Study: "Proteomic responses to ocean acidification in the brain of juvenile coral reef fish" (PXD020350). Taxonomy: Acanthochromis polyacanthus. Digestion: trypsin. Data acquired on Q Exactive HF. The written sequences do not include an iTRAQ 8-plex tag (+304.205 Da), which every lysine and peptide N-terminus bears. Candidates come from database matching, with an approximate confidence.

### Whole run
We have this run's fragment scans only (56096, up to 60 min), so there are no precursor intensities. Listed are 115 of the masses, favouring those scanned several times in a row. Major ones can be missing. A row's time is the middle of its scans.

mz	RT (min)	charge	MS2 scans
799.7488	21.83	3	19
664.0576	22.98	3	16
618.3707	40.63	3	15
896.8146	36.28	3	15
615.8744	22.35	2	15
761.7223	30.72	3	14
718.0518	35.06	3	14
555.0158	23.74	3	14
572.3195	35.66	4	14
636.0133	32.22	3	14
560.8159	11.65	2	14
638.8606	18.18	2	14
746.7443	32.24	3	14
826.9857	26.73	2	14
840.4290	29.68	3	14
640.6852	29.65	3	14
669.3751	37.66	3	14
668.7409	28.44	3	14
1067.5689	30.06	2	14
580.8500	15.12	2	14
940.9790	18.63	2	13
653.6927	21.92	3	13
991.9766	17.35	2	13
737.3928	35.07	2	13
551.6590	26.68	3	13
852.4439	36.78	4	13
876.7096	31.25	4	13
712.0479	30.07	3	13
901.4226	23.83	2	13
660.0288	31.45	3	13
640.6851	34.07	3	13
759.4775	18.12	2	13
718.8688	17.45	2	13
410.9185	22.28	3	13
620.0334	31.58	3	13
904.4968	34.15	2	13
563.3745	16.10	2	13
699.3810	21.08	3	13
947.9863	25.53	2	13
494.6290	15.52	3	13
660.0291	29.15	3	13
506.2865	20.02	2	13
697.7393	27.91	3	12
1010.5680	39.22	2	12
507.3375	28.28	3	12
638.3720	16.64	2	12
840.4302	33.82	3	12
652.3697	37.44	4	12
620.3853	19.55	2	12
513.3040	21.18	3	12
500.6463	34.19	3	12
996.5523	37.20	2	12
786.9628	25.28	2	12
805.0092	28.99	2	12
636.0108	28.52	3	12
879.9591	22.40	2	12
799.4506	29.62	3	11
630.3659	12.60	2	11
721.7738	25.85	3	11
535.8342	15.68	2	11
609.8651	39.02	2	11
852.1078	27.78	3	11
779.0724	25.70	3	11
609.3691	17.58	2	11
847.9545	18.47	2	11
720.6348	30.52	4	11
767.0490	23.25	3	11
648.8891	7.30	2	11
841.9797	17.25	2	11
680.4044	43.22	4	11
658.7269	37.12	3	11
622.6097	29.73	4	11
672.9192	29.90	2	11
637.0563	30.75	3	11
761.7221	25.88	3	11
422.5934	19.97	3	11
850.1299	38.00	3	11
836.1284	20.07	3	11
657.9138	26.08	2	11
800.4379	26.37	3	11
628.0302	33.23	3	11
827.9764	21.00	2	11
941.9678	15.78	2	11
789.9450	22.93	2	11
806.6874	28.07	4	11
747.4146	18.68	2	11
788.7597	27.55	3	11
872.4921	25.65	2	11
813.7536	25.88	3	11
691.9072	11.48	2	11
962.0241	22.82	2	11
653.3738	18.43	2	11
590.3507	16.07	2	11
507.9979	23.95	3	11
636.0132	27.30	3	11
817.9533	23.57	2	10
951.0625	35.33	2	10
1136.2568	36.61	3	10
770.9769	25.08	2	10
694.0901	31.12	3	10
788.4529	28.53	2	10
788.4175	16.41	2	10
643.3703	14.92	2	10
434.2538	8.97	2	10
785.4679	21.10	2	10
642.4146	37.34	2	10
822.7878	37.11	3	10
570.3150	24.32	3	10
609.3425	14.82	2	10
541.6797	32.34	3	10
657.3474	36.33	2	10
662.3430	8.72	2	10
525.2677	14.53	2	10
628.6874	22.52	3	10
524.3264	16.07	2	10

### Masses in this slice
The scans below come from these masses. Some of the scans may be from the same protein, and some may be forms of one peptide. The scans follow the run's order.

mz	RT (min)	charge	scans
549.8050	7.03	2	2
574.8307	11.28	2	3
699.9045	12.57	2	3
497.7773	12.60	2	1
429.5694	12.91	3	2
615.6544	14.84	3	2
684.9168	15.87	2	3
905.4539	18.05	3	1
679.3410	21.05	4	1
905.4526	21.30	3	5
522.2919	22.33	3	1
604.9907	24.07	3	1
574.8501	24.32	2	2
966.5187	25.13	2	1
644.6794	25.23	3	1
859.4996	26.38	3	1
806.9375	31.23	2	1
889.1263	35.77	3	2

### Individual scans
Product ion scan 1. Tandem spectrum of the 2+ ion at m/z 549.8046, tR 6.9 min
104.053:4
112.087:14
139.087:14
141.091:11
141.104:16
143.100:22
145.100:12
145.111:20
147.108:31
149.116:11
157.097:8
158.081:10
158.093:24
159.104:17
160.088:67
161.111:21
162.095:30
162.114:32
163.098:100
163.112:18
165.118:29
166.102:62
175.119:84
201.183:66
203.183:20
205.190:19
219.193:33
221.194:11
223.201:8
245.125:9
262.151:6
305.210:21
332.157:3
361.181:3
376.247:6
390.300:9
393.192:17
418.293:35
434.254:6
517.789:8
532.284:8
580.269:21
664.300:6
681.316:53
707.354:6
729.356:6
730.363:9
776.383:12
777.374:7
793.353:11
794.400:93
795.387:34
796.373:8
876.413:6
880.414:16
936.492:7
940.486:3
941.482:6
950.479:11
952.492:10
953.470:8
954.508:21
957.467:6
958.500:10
Ranked matches:
1) LTGSSSSR - very high, 99%
Ions assigned: 175.12 -> y1 | 262.15 -> y2 | 580.27 -> y6 | 681.32 -> y7 | 418.29 -> b1 | 158.09 -> y1-NH3 | 245.13 -> y2-NH3 | 332.16 -> y3-NH3 | 390.30 -> a1 | 112.09 -> imm. R-NH3 | 305.21 -> tag ion

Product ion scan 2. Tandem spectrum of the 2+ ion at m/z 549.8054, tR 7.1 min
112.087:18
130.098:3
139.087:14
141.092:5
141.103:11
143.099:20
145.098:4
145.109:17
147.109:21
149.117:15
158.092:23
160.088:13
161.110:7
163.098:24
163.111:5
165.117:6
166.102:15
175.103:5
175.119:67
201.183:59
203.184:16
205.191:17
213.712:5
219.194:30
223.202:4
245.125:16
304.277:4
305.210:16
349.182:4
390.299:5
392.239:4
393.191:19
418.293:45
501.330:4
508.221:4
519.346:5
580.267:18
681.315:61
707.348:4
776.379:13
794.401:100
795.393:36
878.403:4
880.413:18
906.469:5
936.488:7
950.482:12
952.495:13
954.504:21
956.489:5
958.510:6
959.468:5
Same precursor as scan 1 and at about the same time. Recurring here: scan 1's b1, y1, y6 and y7.
Ranked matches:
1) LTGSSSSR - high, 90%
Ions assigned: 175.12 -> y1 | 349.18 -> y3 | 580.27 -> y6 | 681.32 -> y7 | 418.29 -> b1 | 519.35 -> b2 | 158.09 -> y1-NH3 | 245.13 -> y2-NH3 | 501.33 -> b2-H2O | 390.30 -> a1 | 112.09 -> imm. R-NH3 | 305.21 -> tag ion

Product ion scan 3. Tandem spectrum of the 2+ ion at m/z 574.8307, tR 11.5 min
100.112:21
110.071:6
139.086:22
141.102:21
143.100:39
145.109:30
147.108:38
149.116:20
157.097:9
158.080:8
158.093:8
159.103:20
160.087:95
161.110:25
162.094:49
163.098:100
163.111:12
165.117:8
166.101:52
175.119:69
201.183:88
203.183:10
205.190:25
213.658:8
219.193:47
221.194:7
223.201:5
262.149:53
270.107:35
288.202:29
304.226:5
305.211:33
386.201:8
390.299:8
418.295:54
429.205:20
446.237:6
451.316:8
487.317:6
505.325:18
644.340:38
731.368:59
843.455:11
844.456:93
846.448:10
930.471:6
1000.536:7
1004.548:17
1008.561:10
Ranked matches:
1) LSPTPSSR - moderate, 80%
2) none of these - very low, 20%
Ions assigned: 175.12 -> y1 | 262.15 -> y2 | 446.24 -> y4 | 644.34 -> y6 | 731.37 -> y7 | 418.30 -> b1 | 505.33 -> b2 | 158.09 -> y1-NH3 | 429.21 -> y4-NH3 | 487.32 -> b2-H2O | 390.30 -> a1 | 305.21 -> tag ion

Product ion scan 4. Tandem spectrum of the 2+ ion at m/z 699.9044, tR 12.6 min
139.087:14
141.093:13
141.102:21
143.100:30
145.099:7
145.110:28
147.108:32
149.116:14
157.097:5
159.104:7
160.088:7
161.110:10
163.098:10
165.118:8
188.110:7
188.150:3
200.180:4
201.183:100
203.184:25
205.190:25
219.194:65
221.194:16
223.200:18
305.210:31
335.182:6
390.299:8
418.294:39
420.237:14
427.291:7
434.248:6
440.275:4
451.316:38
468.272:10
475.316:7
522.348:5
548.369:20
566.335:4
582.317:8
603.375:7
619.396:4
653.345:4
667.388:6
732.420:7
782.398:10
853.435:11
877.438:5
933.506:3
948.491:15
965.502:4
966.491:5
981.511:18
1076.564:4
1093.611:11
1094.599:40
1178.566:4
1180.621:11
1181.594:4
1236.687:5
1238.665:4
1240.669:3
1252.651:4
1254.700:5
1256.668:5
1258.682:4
Ranked matches:
1) IGQETDK - very high, 99%
Ions assigned: 451.32 -> y1 | 667.39 -> y3 | 981.51 -> y6 | 418.29 -> b1 | 475.32 -> b2 | 603.38 -> b3 | 732.42 -> b4 | 948.49 -> b6 | 390.30 -> a1 | 305.21 -> tag ion

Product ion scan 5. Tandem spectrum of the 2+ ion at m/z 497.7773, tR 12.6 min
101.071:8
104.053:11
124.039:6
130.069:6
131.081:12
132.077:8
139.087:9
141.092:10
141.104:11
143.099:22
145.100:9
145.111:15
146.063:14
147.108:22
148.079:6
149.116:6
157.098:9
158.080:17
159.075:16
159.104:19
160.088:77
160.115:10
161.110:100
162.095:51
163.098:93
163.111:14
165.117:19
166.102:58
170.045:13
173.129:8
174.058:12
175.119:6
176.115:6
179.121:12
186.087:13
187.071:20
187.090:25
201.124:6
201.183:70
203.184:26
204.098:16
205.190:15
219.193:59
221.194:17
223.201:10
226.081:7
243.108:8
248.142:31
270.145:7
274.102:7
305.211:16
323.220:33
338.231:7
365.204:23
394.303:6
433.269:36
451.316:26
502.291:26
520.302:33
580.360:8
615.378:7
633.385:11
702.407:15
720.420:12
Ranked matches:
1) QSISANA - high, 90%
Ions assigned: 204.10 -> y2 | 433.27 -> b1 | 520.30 -> b2 | 633.39 -> b3 | 720.42 -> b4 | 186.09 -> y2-H2O | 187.07 -> y2-NH3 | 502.29 -> b2-H2O | 615.38 -> b3-H2O | 702.41 -> b4-H2O | 101.07 -> imm. Q | 305.21 -> tag ion

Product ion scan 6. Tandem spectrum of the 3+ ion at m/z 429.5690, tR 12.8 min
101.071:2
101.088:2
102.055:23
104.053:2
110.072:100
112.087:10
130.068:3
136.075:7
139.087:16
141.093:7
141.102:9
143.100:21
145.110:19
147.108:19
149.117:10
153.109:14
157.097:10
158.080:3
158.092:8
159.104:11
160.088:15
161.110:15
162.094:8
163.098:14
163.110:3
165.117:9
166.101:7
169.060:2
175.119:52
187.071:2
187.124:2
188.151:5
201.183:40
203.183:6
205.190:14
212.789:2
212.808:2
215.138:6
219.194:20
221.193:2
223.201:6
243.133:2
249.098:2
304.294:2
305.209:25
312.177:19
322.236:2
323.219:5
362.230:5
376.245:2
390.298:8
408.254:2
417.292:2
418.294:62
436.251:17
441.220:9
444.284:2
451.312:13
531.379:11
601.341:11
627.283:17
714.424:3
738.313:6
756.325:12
Ranked matches:
1) LLEGEEHR - very high, 99%
Ions assigned: 175.12 -> y1 | 312.18 -> y2 | 441.22 -> y3 | 627.28 -> y5 | 756.33 -> y6 | 418.29 -> b1 | 531.38 -> b2 | 158.09 -> y1-NH3 | 738.31 -> y6-H2O | 390.30 -> a1 | 102.06 -> imm. E | 110.07 -> imm. H | 112.09 -> imm. R-NH3 | 305.21 -> tag ion

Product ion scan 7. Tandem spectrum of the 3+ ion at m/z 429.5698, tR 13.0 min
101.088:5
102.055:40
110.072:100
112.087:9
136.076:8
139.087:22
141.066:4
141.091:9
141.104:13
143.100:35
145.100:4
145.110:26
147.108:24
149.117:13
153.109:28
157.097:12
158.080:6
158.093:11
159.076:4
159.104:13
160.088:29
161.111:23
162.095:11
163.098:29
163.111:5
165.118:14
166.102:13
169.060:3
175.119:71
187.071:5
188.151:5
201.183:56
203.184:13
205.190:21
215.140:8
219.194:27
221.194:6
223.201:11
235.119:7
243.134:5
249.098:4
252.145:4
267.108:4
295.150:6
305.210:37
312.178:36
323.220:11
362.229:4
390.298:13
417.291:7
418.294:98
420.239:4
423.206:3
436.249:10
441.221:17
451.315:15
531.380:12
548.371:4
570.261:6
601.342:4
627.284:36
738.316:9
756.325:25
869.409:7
Same precursor as scan 6 and at about the same time. The peaks in common include scan 6's b1, b2, y1, y2, y3, y5 and y6.
Ranked matches:
1) LLEGEEHR - very high, 99%
Ions assigned: 175.12 -> y1 | 312.18 -> y2 | 441.22 -> y3 | 570.26 -> y4 | 627.28 -> y5 | 756.33 -> y6 | 869.41 -> y7 | 418.29 -> b1 | 531.38 -> b2 | 158.09 -> y1-NH3 | 295.15 -> y2-NH3 | 423.21 -> y3-H2O | 738.32 -> y6-H2O | 390.30 -> a1 | 102.06 -> imm. E | 110.07 -> imm. H | 112.09 -> imm. R-NH3 | 305.21 -> tag ion

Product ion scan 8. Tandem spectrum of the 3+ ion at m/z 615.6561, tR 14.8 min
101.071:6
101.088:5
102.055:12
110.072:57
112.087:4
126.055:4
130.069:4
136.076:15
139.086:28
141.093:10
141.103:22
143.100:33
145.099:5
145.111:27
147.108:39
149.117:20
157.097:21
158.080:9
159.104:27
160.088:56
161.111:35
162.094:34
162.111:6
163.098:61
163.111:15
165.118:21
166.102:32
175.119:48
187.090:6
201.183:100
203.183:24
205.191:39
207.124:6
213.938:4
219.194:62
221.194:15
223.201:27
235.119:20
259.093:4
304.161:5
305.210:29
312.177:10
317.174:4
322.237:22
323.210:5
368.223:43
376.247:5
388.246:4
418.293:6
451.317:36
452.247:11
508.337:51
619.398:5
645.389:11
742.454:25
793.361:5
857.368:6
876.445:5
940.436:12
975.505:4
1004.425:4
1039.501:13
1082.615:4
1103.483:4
Ranked matches:
1) M(ox)M(ox)EEFVPHGK - very high, 99%
Ions assigned: 451.32 -> y1 | 508.34 -> y2 | 645.39 -> y3 | 742.45 -> y4 | 452.25 -> b1 | 857.37 -> b4 | 1004.43 -> b5 | 940.44 -> b5-CH4SO | 1039.50 -> b6-CH4SO | 102.06 -> imm. E | 110.07 -> imm. H | 305.21 -> tag ion

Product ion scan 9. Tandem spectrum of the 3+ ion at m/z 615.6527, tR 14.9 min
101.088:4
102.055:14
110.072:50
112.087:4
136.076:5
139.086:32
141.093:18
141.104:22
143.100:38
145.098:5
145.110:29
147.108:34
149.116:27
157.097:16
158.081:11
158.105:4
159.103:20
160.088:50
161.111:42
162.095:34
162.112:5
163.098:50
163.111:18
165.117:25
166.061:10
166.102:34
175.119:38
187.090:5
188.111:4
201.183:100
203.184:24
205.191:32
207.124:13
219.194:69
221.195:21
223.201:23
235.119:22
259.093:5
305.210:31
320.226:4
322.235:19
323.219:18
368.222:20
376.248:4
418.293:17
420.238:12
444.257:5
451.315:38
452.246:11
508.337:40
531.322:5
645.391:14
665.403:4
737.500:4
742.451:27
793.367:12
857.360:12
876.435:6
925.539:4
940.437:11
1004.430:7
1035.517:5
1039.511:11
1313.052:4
The same precursor as scan 8 and at about the same time. Shared peaks include that scan's b1, b4, b5, y1, y2, y3 and y4.
Ranked matches:
1) M(ox)M(ox)EEFVPHGK - very high, 99%
Ions assigned: 451.32 -> y1 | 508.34 -> y2 | 645.39 -> y3 | 742.45 -> y4 | 452.25 -> b1 | 857.36 -> b4 | 1004.43 -> b5 | 793.37 -> b4-CH4SO | 940.44 -> b5-CH4SO | 102.06 -> imm. E | 110.07 -> imm. H | 305.21 -> tag ion

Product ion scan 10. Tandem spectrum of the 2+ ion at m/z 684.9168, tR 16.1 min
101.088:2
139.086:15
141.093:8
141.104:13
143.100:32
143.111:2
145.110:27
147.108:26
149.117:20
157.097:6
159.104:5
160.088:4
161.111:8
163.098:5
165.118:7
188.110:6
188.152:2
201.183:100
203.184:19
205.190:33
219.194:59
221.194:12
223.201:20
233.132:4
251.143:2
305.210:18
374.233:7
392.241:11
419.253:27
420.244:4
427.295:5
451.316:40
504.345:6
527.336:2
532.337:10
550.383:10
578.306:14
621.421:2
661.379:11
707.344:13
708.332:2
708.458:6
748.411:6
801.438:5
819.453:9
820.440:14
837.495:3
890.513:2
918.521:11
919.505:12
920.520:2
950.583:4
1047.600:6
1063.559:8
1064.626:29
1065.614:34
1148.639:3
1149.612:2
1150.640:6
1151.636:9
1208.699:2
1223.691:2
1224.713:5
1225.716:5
Ranked matches:
1) NLESAVK - very high, 99%
Ions assigned: 451.32 -> y1 | 550.38 -> y2 | 621.42 -> y3 | 708.46 -> y4 | 837.50 -> y5 | 950.58 -> y6 | 419.25 -> b1 | 532.34 -> b2 | 661.38 -> b3 | 748.41 -> b4 | 819.45 -> b5 | 918.52 -> b6 | 801.44 -> b5-H2O | 504.35 -> a2 | 305.21 -> tag ion

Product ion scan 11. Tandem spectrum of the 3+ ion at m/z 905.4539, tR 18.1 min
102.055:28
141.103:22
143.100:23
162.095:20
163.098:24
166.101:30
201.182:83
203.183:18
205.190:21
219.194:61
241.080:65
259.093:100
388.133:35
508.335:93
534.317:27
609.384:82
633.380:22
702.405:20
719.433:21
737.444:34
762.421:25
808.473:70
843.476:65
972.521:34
Ranked matches:
1) TQVEVEN(deam)GEEEEEVAQTGK - high, 85%
2) TQVEVENGEEEEEVAQTGK picked at isotope +1 - very low, 5%
Ions assigned for the leading candidate: 508.34 -> y2 | 609.38 -> y3 | 737.44 -> y4 | 808.47 -> y5 | 534.32 -> b2 | 633.38 -> b3 | 762.42 -> b4 | 719.43 -> y4-H2O | 843.48 -> b5-H2O | 972.52 -> b6-H2O | 388.13 -> internal-EEE | 102.06 -> imm. E

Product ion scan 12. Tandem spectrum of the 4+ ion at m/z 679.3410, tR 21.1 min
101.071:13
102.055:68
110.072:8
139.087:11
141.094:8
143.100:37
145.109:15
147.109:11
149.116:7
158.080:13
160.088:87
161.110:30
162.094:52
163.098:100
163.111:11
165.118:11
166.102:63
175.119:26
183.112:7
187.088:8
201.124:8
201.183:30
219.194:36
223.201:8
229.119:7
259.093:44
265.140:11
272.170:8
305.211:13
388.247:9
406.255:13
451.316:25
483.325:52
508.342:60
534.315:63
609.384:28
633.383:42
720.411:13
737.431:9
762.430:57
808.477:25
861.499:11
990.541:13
Same neutral mass as scan 11, at another charge, but 3 min later. Recurring here: scan 11's b2, b3, b4, y2, y3, y4 and y5.
Ranked matches:
1) TQVEVEN(deam)GEEEEEVAQTGK - high, 85%
2) none of these - very low, 15%
Ions assigned: 451.32 -> y1 | 508.34 -> y2 | 609.38 -> y3 | 737.43 -> y4 | 808.48 -> y5 | 406.26 -> b1 | 534.32 -> b2 | 633.38 -> b3 | 762.43 -> b4 | 861.50 -> b5 | 990.54 -> b6 | 720.41 -> y4-NH3 | 101.07 -> imm. Q | 102.06 -> imm. E | 305.21 -> tag ion

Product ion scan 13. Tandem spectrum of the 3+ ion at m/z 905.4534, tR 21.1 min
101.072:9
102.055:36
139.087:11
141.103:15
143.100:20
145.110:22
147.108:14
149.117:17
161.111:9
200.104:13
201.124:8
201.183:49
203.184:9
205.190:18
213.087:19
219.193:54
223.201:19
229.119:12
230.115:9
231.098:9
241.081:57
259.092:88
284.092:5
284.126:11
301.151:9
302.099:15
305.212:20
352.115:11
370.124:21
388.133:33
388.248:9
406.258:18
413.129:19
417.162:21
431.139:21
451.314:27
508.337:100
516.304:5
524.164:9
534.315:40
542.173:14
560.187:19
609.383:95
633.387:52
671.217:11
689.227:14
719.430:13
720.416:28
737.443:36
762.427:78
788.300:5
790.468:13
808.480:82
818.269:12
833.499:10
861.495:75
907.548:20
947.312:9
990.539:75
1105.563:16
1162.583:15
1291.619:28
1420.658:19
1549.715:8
Same precursor as scan 11, but 3 min later. Recurring here: scan 11's b2, b3, b4, y2, y3, y4 and y5.
Ranked matches:
1) TQVEVEN(deam)GEEEEEVAQTGK - very high, 99%
Ions assigned: 451.31 -> y1 | 508.34 -> y2 | 609.38 -> y3 | 737.44 -> y4 | 808.48 -> y5 | 907.55 -> y6 | 406.26 -> b1 | 534.32 -> b2 | 633.39 -> b3 | 762.43 -> b4 | 861.50 -> b5 | 990.54 -> b6 | 1105.56 -> b7 | 1162.58 -> b8 | 1291.62 -> b9 | 1420.66 -> b10 | 1549.72 -> b11 | 719.43 -> y4-H2O | 720.42 -> y4-NH3 | 790.47 -> y5-H2O | 516.30 -> b2-H2O | 833.50 -> a5 | 200.10 -> internal-AQ | 201.12 -> internal-VE-CO | 229.12 -> internal-VE | 231.10 -> internal-EE-CO | 241.08 -> internal-EE-H2O | 259.09 -> internal-EE | 301.15 -> internal-AQT | 302.10 -> internal-EN(deam)G | 370.12 -> internal-EEE-H2O | 388.13 -> internal-EEE | 431.14 -> internal-EN(deam)GE | 101.07 -> imm. Q | 102.06 -> imm. E | 305.21 -> tag ion

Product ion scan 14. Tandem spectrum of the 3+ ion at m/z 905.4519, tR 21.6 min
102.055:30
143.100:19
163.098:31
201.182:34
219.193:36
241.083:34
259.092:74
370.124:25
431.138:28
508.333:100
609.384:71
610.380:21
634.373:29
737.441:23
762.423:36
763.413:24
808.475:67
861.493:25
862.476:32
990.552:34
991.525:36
Ranked matches:
1) TQ(deam)VEVENGEEEEEVAQTGK - low, 45%
2) TQVEVEN(deam)GEEEEEVAQTGK - low, 40%
3) none of these - very low, 15%
Ions assigned for the leading candidate: 508.33 -> y2 | 609.38 -> y3 | 737.44 -> y4 | 808.48 -> y5 | 634.37 -> b3 | 763.41 -> b4 | 862.48 -> b5 | 991.53 -> b6 | 241.08 -> internal-EE-H2O | 259.09 -> internal-EE | 102.06 -> imm. E

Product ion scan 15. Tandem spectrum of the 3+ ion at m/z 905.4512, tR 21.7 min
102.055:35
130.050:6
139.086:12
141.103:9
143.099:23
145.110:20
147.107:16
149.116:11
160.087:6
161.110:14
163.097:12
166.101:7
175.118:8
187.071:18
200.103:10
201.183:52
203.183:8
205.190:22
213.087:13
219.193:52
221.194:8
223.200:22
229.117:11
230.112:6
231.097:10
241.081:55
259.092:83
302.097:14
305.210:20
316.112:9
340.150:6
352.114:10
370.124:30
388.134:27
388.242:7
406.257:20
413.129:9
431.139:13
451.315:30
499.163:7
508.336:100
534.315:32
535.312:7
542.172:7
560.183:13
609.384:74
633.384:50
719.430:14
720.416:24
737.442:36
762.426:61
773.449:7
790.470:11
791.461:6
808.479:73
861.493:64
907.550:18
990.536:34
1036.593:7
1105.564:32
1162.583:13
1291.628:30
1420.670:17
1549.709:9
Same neutral mass as scan 12, at another charge. The peaks in common include that scan's b4, b5, b6, y1, y2, y3, y4 and y5.
Ranked matches:
1) TQVEVEN(deam)GEEEEEVAQTGK - very high, 99%
Ions assigned: 451.32 -> y1 | 508.34 -> y2 | 609.38 -> y3 | 737.44 -> y4 | 808.48 -> y5 | 907.55 -> y6 | 1036.59 -> y7 | 406.26 -> b1 | 534.32 -> b2 | 633.38 -> b3 | 762.43 -> b4 | 861.49 -> b5 | 990.54 -> b6 | 1105.56 -> b7 | 1162.58 -> b8 | 1291.63 -> b9 | 1420.67 -> b10 | 1549.71 -> b11 | 719.43 -> y4-H2O | 720.42 -> y4-NH3 | 790.47 -> y5-H2O | 187.07 -> internal-GE | 200.10 -> internal-AQ | 229.12 -> internal-VE | 230.11 -> internal-QT | 231.10 -> internal-EE-CO | 241.08 -> internal-EE-H2O | 259.09 -> internal-EE | 302.10 -> internal-EN(deam)G | 316.11 -> internal-GEE | 370.12 -> internal-EEE-H2O | 388.13 -> internal-EEE | 431.14 -> internal-EN(deam)GE | 102.06 -> imm. E | 305.21 -> tag ion

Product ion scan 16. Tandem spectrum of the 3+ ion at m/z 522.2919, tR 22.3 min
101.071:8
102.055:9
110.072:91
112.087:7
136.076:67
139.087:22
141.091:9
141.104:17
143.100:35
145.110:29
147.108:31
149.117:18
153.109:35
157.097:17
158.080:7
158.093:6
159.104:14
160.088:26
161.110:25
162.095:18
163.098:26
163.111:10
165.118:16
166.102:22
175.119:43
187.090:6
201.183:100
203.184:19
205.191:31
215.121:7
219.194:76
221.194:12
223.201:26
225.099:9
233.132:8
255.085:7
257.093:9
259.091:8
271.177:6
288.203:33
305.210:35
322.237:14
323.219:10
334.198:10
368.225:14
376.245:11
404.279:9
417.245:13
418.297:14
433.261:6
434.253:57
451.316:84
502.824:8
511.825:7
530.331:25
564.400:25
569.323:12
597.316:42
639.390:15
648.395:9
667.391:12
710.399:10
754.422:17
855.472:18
Ranked matches:
1) EYLTSHLEIR - very high, 99%
Ions assigned: 175.12 -> y1 | 288.20 -> y2 | 417.25 -> y3 | 530.33 -> y4 | 667.39 -> y5 | 334.20 -> y5^2+ | 754.42 -> y6 | 855.47 -> y7 | 434.25 -> b1 | 597.32 -> b2 | 710.40 -> b3 | 158.09 -> y1-NH3 | 271.18 -> y2-NH3 | 569.32 -> a2 | 102.06 -> imm. E | 110.07 -> imm. H | 112.09 -> imm. R-NH3 | 136.08 -> imm. Y | 305.21 -> tag ion

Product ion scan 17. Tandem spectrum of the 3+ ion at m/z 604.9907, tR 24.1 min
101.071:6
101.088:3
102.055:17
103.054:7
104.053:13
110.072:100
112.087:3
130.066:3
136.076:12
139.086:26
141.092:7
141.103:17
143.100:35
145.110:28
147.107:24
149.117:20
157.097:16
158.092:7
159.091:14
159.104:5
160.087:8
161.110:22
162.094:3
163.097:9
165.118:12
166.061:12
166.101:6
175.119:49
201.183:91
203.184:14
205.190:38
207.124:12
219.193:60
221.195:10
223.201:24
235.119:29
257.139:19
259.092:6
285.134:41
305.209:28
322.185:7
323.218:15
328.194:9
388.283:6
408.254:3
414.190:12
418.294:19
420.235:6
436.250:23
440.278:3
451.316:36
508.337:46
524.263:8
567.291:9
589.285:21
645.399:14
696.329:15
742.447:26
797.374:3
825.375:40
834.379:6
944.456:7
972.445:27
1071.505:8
Against scan 9, this peptide measures about 31.99 Da lighter. Recurring here: scan 9's y1, y2, y3 and y4. Shifted by that mass: that scan's b4 to 825.38, b5 to 972.45.
Ranked matches:
1) MMEEFVPHGK - very high, 99%
Ions assigned: 451.32 -> y1 | 508.34 -> y2 | 645.40 -> y3 | 742.45 -> y4 | 436.25 -> b1 | 567.29 -> b2 | 696.33 -> b3 | 825.38 -> b4 | 972.45 -> b5 | 1071.51 -> b6 | 408.25 -> a1 | 797.37 -> a4 | 102.06 -> imm. E | 104.05 -> imm. M | 110.07 -> imm. H | 305.21 -> tag ion

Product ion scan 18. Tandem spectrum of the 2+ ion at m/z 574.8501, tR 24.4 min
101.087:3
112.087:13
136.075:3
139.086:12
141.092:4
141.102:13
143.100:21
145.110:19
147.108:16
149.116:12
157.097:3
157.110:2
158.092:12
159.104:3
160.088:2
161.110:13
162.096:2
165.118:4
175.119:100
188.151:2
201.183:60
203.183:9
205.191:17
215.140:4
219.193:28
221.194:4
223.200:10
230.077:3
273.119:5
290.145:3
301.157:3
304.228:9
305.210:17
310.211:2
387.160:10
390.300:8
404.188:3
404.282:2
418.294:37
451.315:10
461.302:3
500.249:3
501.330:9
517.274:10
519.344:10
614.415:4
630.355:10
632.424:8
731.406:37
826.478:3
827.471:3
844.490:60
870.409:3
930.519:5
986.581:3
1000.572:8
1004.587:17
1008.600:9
Ranked matches:
1) LTILNDR - very high, 99%
Ions assigned: 175.12 -> y1 | 290.15 -> y2 | 404.19 -> y3 | 517.27 -> y4 | 630.36 -> y5 | 731.41 -> y6 | 418.29 -> b1 | 519.34 -> b2 | 632.42 -> b3 | 158.09 -> y1-NH3 | 273.12 -> y2-NH3 | 387.16 -> y3-NH3 | 500.25 -> y4-NH3 | 501.33 -> b2-H2O | 614.42 -> b3-H2O | 390.30 -> a1 | 112.09 -> imm. R-NH3 | 305.21 -> tag ion

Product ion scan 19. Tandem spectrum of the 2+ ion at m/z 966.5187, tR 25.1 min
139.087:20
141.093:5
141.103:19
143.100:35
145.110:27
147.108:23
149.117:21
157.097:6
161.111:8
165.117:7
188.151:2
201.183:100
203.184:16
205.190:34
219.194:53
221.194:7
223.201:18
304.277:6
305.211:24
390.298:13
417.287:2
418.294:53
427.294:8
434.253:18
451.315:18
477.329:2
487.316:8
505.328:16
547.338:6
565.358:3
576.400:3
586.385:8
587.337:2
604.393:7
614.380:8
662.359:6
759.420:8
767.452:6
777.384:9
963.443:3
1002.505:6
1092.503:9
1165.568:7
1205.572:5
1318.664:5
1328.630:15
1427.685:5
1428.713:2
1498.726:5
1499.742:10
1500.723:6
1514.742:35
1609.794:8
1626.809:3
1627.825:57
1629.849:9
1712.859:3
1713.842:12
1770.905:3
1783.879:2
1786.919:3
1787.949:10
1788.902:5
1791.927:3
Ranked matches:
1) EIDDGEEIIYK - high, 90%
Ions assigned: 451.32 -> y1 | 614.38 -> y2 | 434.25 -> b1 | 547.34 -> b2 | 662.36 -> b3 | 777.38 -> b4 | 963.44 -> b6 | 1092.50 -> b7 | 1205.57 -> b8 | 1318.66 -> b9 | 305.21 -> tag ion

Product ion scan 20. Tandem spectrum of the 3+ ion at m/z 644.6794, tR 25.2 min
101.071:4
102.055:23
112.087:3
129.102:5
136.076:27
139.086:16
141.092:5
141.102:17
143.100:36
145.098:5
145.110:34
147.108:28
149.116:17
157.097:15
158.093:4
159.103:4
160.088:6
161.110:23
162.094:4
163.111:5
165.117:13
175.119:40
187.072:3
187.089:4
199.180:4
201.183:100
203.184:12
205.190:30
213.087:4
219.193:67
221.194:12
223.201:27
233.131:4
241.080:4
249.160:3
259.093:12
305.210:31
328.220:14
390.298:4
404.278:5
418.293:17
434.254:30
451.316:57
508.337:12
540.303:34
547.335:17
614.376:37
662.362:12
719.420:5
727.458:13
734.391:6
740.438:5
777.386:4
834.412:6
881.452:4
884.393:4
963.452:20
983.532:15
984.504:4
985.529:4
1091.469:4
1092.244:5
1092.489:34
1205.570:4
The same neutral mass as scan 19, in a different charge state and at about the same time. Recurring here: that scan's b2, b3, b4, b6, b7, b8, y1 and y2.
Ranked matches:
1) EIDDGEEIIYK - high, 90%
Ions assigned: 451.32 -> y1 | 614.38 -> y2 | 727.46 -> y3 | 434.25 -> b1 | 547.34 -> b2 | 662.36 -> b3 | 777.39 -> b4 | 834.41 -> b5 | 963.45 -> b6 | 1092.49 -> b7 | 1205.57 -> b8 | 102.06 -> imm. E | 136.08 -> imm. Y | 305.21 -> tag ion

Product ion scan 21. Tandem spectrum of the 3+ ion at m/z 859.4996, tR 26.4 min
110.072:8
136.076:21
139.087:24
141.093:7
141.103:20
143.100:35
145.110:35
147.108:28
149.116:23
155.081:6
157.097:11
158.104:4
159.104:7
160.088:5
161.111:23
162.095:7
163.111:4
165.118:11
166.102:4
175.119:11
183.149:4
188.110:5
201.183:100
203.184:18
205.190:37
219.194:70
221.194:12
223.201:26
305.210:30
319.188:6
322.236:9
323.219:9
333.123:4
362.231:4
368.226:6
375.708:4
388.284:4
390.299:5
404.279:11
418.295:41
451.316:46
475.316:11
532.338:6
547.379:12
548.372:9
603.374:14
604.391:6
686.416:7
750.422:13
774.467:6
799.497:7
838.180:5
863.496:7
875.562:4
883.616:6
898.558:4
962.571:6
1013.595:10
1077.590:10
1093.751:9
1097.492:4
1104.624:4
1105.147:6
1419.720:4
Ranked matches:
1) LGQM(ox)IVDYENPLKK - very high, 99%
Ions assigned: 451.32 -> y1 | 883.62 -> y2 | 1093.75 -> y4 | 547.38 -> y4^2+ | 418.30 -> b1 | 475.32 -> b2 | 603.37 -> b3 | 863.50 -> b5 | 1077.59 -> b7 | 686.42 -> b4-CH4SO | 799.50 -> b5-CH4SO | 898.56 -> b6-CH4SO | 1013.60 -> b7-CH4SO | 390.30 -> a1 | 333.12 -> internal-GQM(ox) | 136.08 -> imm. Y | 305.21 -> tag ion

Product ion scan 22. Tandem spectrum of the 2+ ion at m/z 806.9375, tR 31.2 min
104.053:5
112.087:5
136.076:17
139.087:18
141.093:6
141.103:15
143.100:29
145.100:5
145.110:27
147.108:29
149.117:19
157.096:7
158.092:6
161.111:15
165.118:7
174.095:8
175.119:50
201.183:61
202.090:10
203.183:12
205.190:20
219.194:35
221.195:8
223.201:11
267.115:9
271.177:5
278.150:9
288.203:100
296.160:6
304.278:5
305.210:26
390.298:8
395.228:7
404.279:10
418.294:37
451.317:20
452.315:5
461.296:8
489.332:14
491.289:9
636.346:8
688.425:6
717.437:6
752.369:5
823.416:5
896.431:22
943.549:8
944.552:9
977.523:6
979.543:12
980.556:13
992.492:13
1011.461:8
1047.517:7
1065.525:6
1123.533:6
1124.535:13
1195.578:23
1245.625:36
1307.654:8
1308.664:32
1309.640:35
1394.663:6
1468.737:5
Ranked matches:
1) LALDMEINAYR - very high, 99%
Ions assigned: 175.12 -> y1 | 636.35 -> y5 | 896.43 -> y7 | 1011.46 -> y8 | 1124.54 -> y9 | 1195.58 -> y10 | 418.29 -> b1 | 489.33 -> b2 | 717.44 -> b4 | 977.52 -> b6 | 158.09 -> y1-NH3 | 390.30 -> a1 | 104.05 -> imm. M | 112.09 -> imm. R-NH3 | 136.08 -> imm. Y | 305.21 -> tag ion

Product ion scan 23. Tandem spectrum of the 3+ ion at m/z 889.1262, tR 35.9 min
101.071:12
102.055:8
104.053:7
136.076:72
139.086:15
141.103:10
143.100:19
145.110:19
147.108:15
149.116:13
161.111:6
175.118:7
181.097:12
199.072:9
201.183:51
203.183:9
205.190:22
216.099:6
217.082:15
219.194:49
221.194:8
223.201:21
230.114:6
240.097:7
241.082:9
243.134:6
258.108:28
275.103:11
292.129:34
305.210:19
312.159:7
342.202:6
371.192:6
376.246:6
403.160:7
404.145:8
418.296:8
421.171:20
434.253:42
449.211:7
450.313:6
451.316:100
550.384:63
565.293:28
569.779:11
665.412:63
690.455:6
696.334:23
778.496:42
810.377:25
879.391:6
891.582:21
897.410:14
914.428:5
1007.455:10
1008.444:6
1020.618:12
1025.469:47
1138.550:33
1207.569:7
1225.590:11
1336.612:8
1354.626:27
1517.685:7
Ranked matches:
1) EMMNSQLSEYQELLDVK - very high, 99%
Ions assigned: 451.32 -> y1 | 550.38 -> y2 | 665.41 -> y3 | 778.50 -> y4 | 891.58 -> y5 | 1020.62 -> y6 | 434.25 -> b1 | 565.29 -> b2 | 696.33 -> b3 | 810.38 -> b4 | 897.41 -> b5 | 1025.47 -> b6 | 1138.55 -> b7 | 1225.59 -> b8 | 1354.63 -> b9 | 1517.69 -> b10 | 879.39 -> b5-H2O | 1007.46 -> b6-H2O | 1008.44 -> b6-NH3 | 1207.57 -> b8-H2O | 1336.61 -> b9-H2O | 199.07 -> internal-SE-H2O | 216.10 -> internal-SQ | 217.08 -> internal-SE | 230.11 -> internal-QE-CO | 240.10 -> internal-QE-H2O | 243.13 -> internal-EL | 258.11 -> internal-QE | 292.13 -> internal-YQ | 342.20 -> internal-LLD | 371.19 -> internal-QEL | 403.16 -> internal-EYQ-H2O | 421.17 -> internal-EYQ | 101.07 -> imm. Q | 102.06 -> imm. E | 104.05 -> imm. M | 136.08 -> imm. Y | 305.21 -> tag ion

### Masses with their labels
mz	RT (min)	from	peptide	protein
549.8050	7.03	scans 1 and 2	LTGSSSSR	Lamin B2 (A0A3Q1FU67)
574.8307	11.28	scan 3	LSPTPSSR (uncertain)	Lamin B2 (A0A3Q1FU67), if the peptide is right
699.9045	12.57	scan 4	IGQETDK	Nck-associated protein 1 (A0A3Q1EAG2)
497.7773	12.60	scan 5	QSISANA	Nck-associated protein 1 (A0A3Q1EAG2)
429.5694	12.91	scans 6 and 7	LLEGEEHR	Lamin B2 (A0A3Q1FU67)
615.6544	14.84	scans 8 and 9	M(ox)M(ox)EEFVPHGK	Nck-associated protein 1 (A0A3Q1EAG2)
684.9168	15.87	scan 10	NLESAVK	Nck-associated protein 1 (A0A3Q1EAG2)
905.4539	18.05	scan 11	TQVEVEN(deam)GEEEEEVAQTGK	Lamin B2 (A0A3Q1FU67)
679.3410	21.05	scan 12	TQVEVEN(deam)GEEEEEVAQTGK	Lamin B2 (A0A3Q1FU67)
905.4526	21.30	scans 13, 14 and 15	TQVEVEN(deam)GEEEEEVAQTGK	Lamin B2 (A0A3Q1FU67)
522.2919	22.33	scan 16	EYLTSHLEIR	Nck-associated protein 1 (A0A3Q1EAG2)
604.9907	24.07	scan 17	MMEEFVPHGK	Nck-associated protein 1 (A0A3Q1EAG2)
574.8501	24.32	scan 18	LTILNDR	Nck-associated protein 1 (A0A3Q1EAG2)
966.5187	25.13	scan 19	EIDDGEEIIYK	Lamin B2 (A0A3Q1FU67)
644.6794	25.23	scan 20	EIDDGEEIIYK	Lamin B2 (A0A3Q1FU67)
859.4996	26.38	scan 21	LGQM(ox)IVDYENPLKK	Nck-associated protein 1 (A0A3Q1EAG2)
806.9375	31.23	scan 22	LALDMEINAYR	Lamin B2 (A0A3Q1FU67)
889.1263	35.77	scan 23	EMMNSQLSEYQELLDVK	Lamin B2 (A0A3Q1FU67)

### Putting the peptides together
- Scans 1, 2, 6, 7, 11, 12, 13, 14, 15, 19, 20, 22 and 23: 6 peptides of Lamin B2 (A0A3Q1FU67). These scans cover residues 350-377, 379-386, 402-409, 476-486 and 550-568 of its 577 residues. Scan 3 may belong here too.
- Scans 4, 5, 8, 9, 10, 16, 17, 18 and 21: 7 peptides of Nck-associated protein 1 (A0A3Q1EAG2). These scans cover residues 17-23, 58-64, 182-205, 710-719, 1073-1079 and 1126-1132 of its 1132 residues.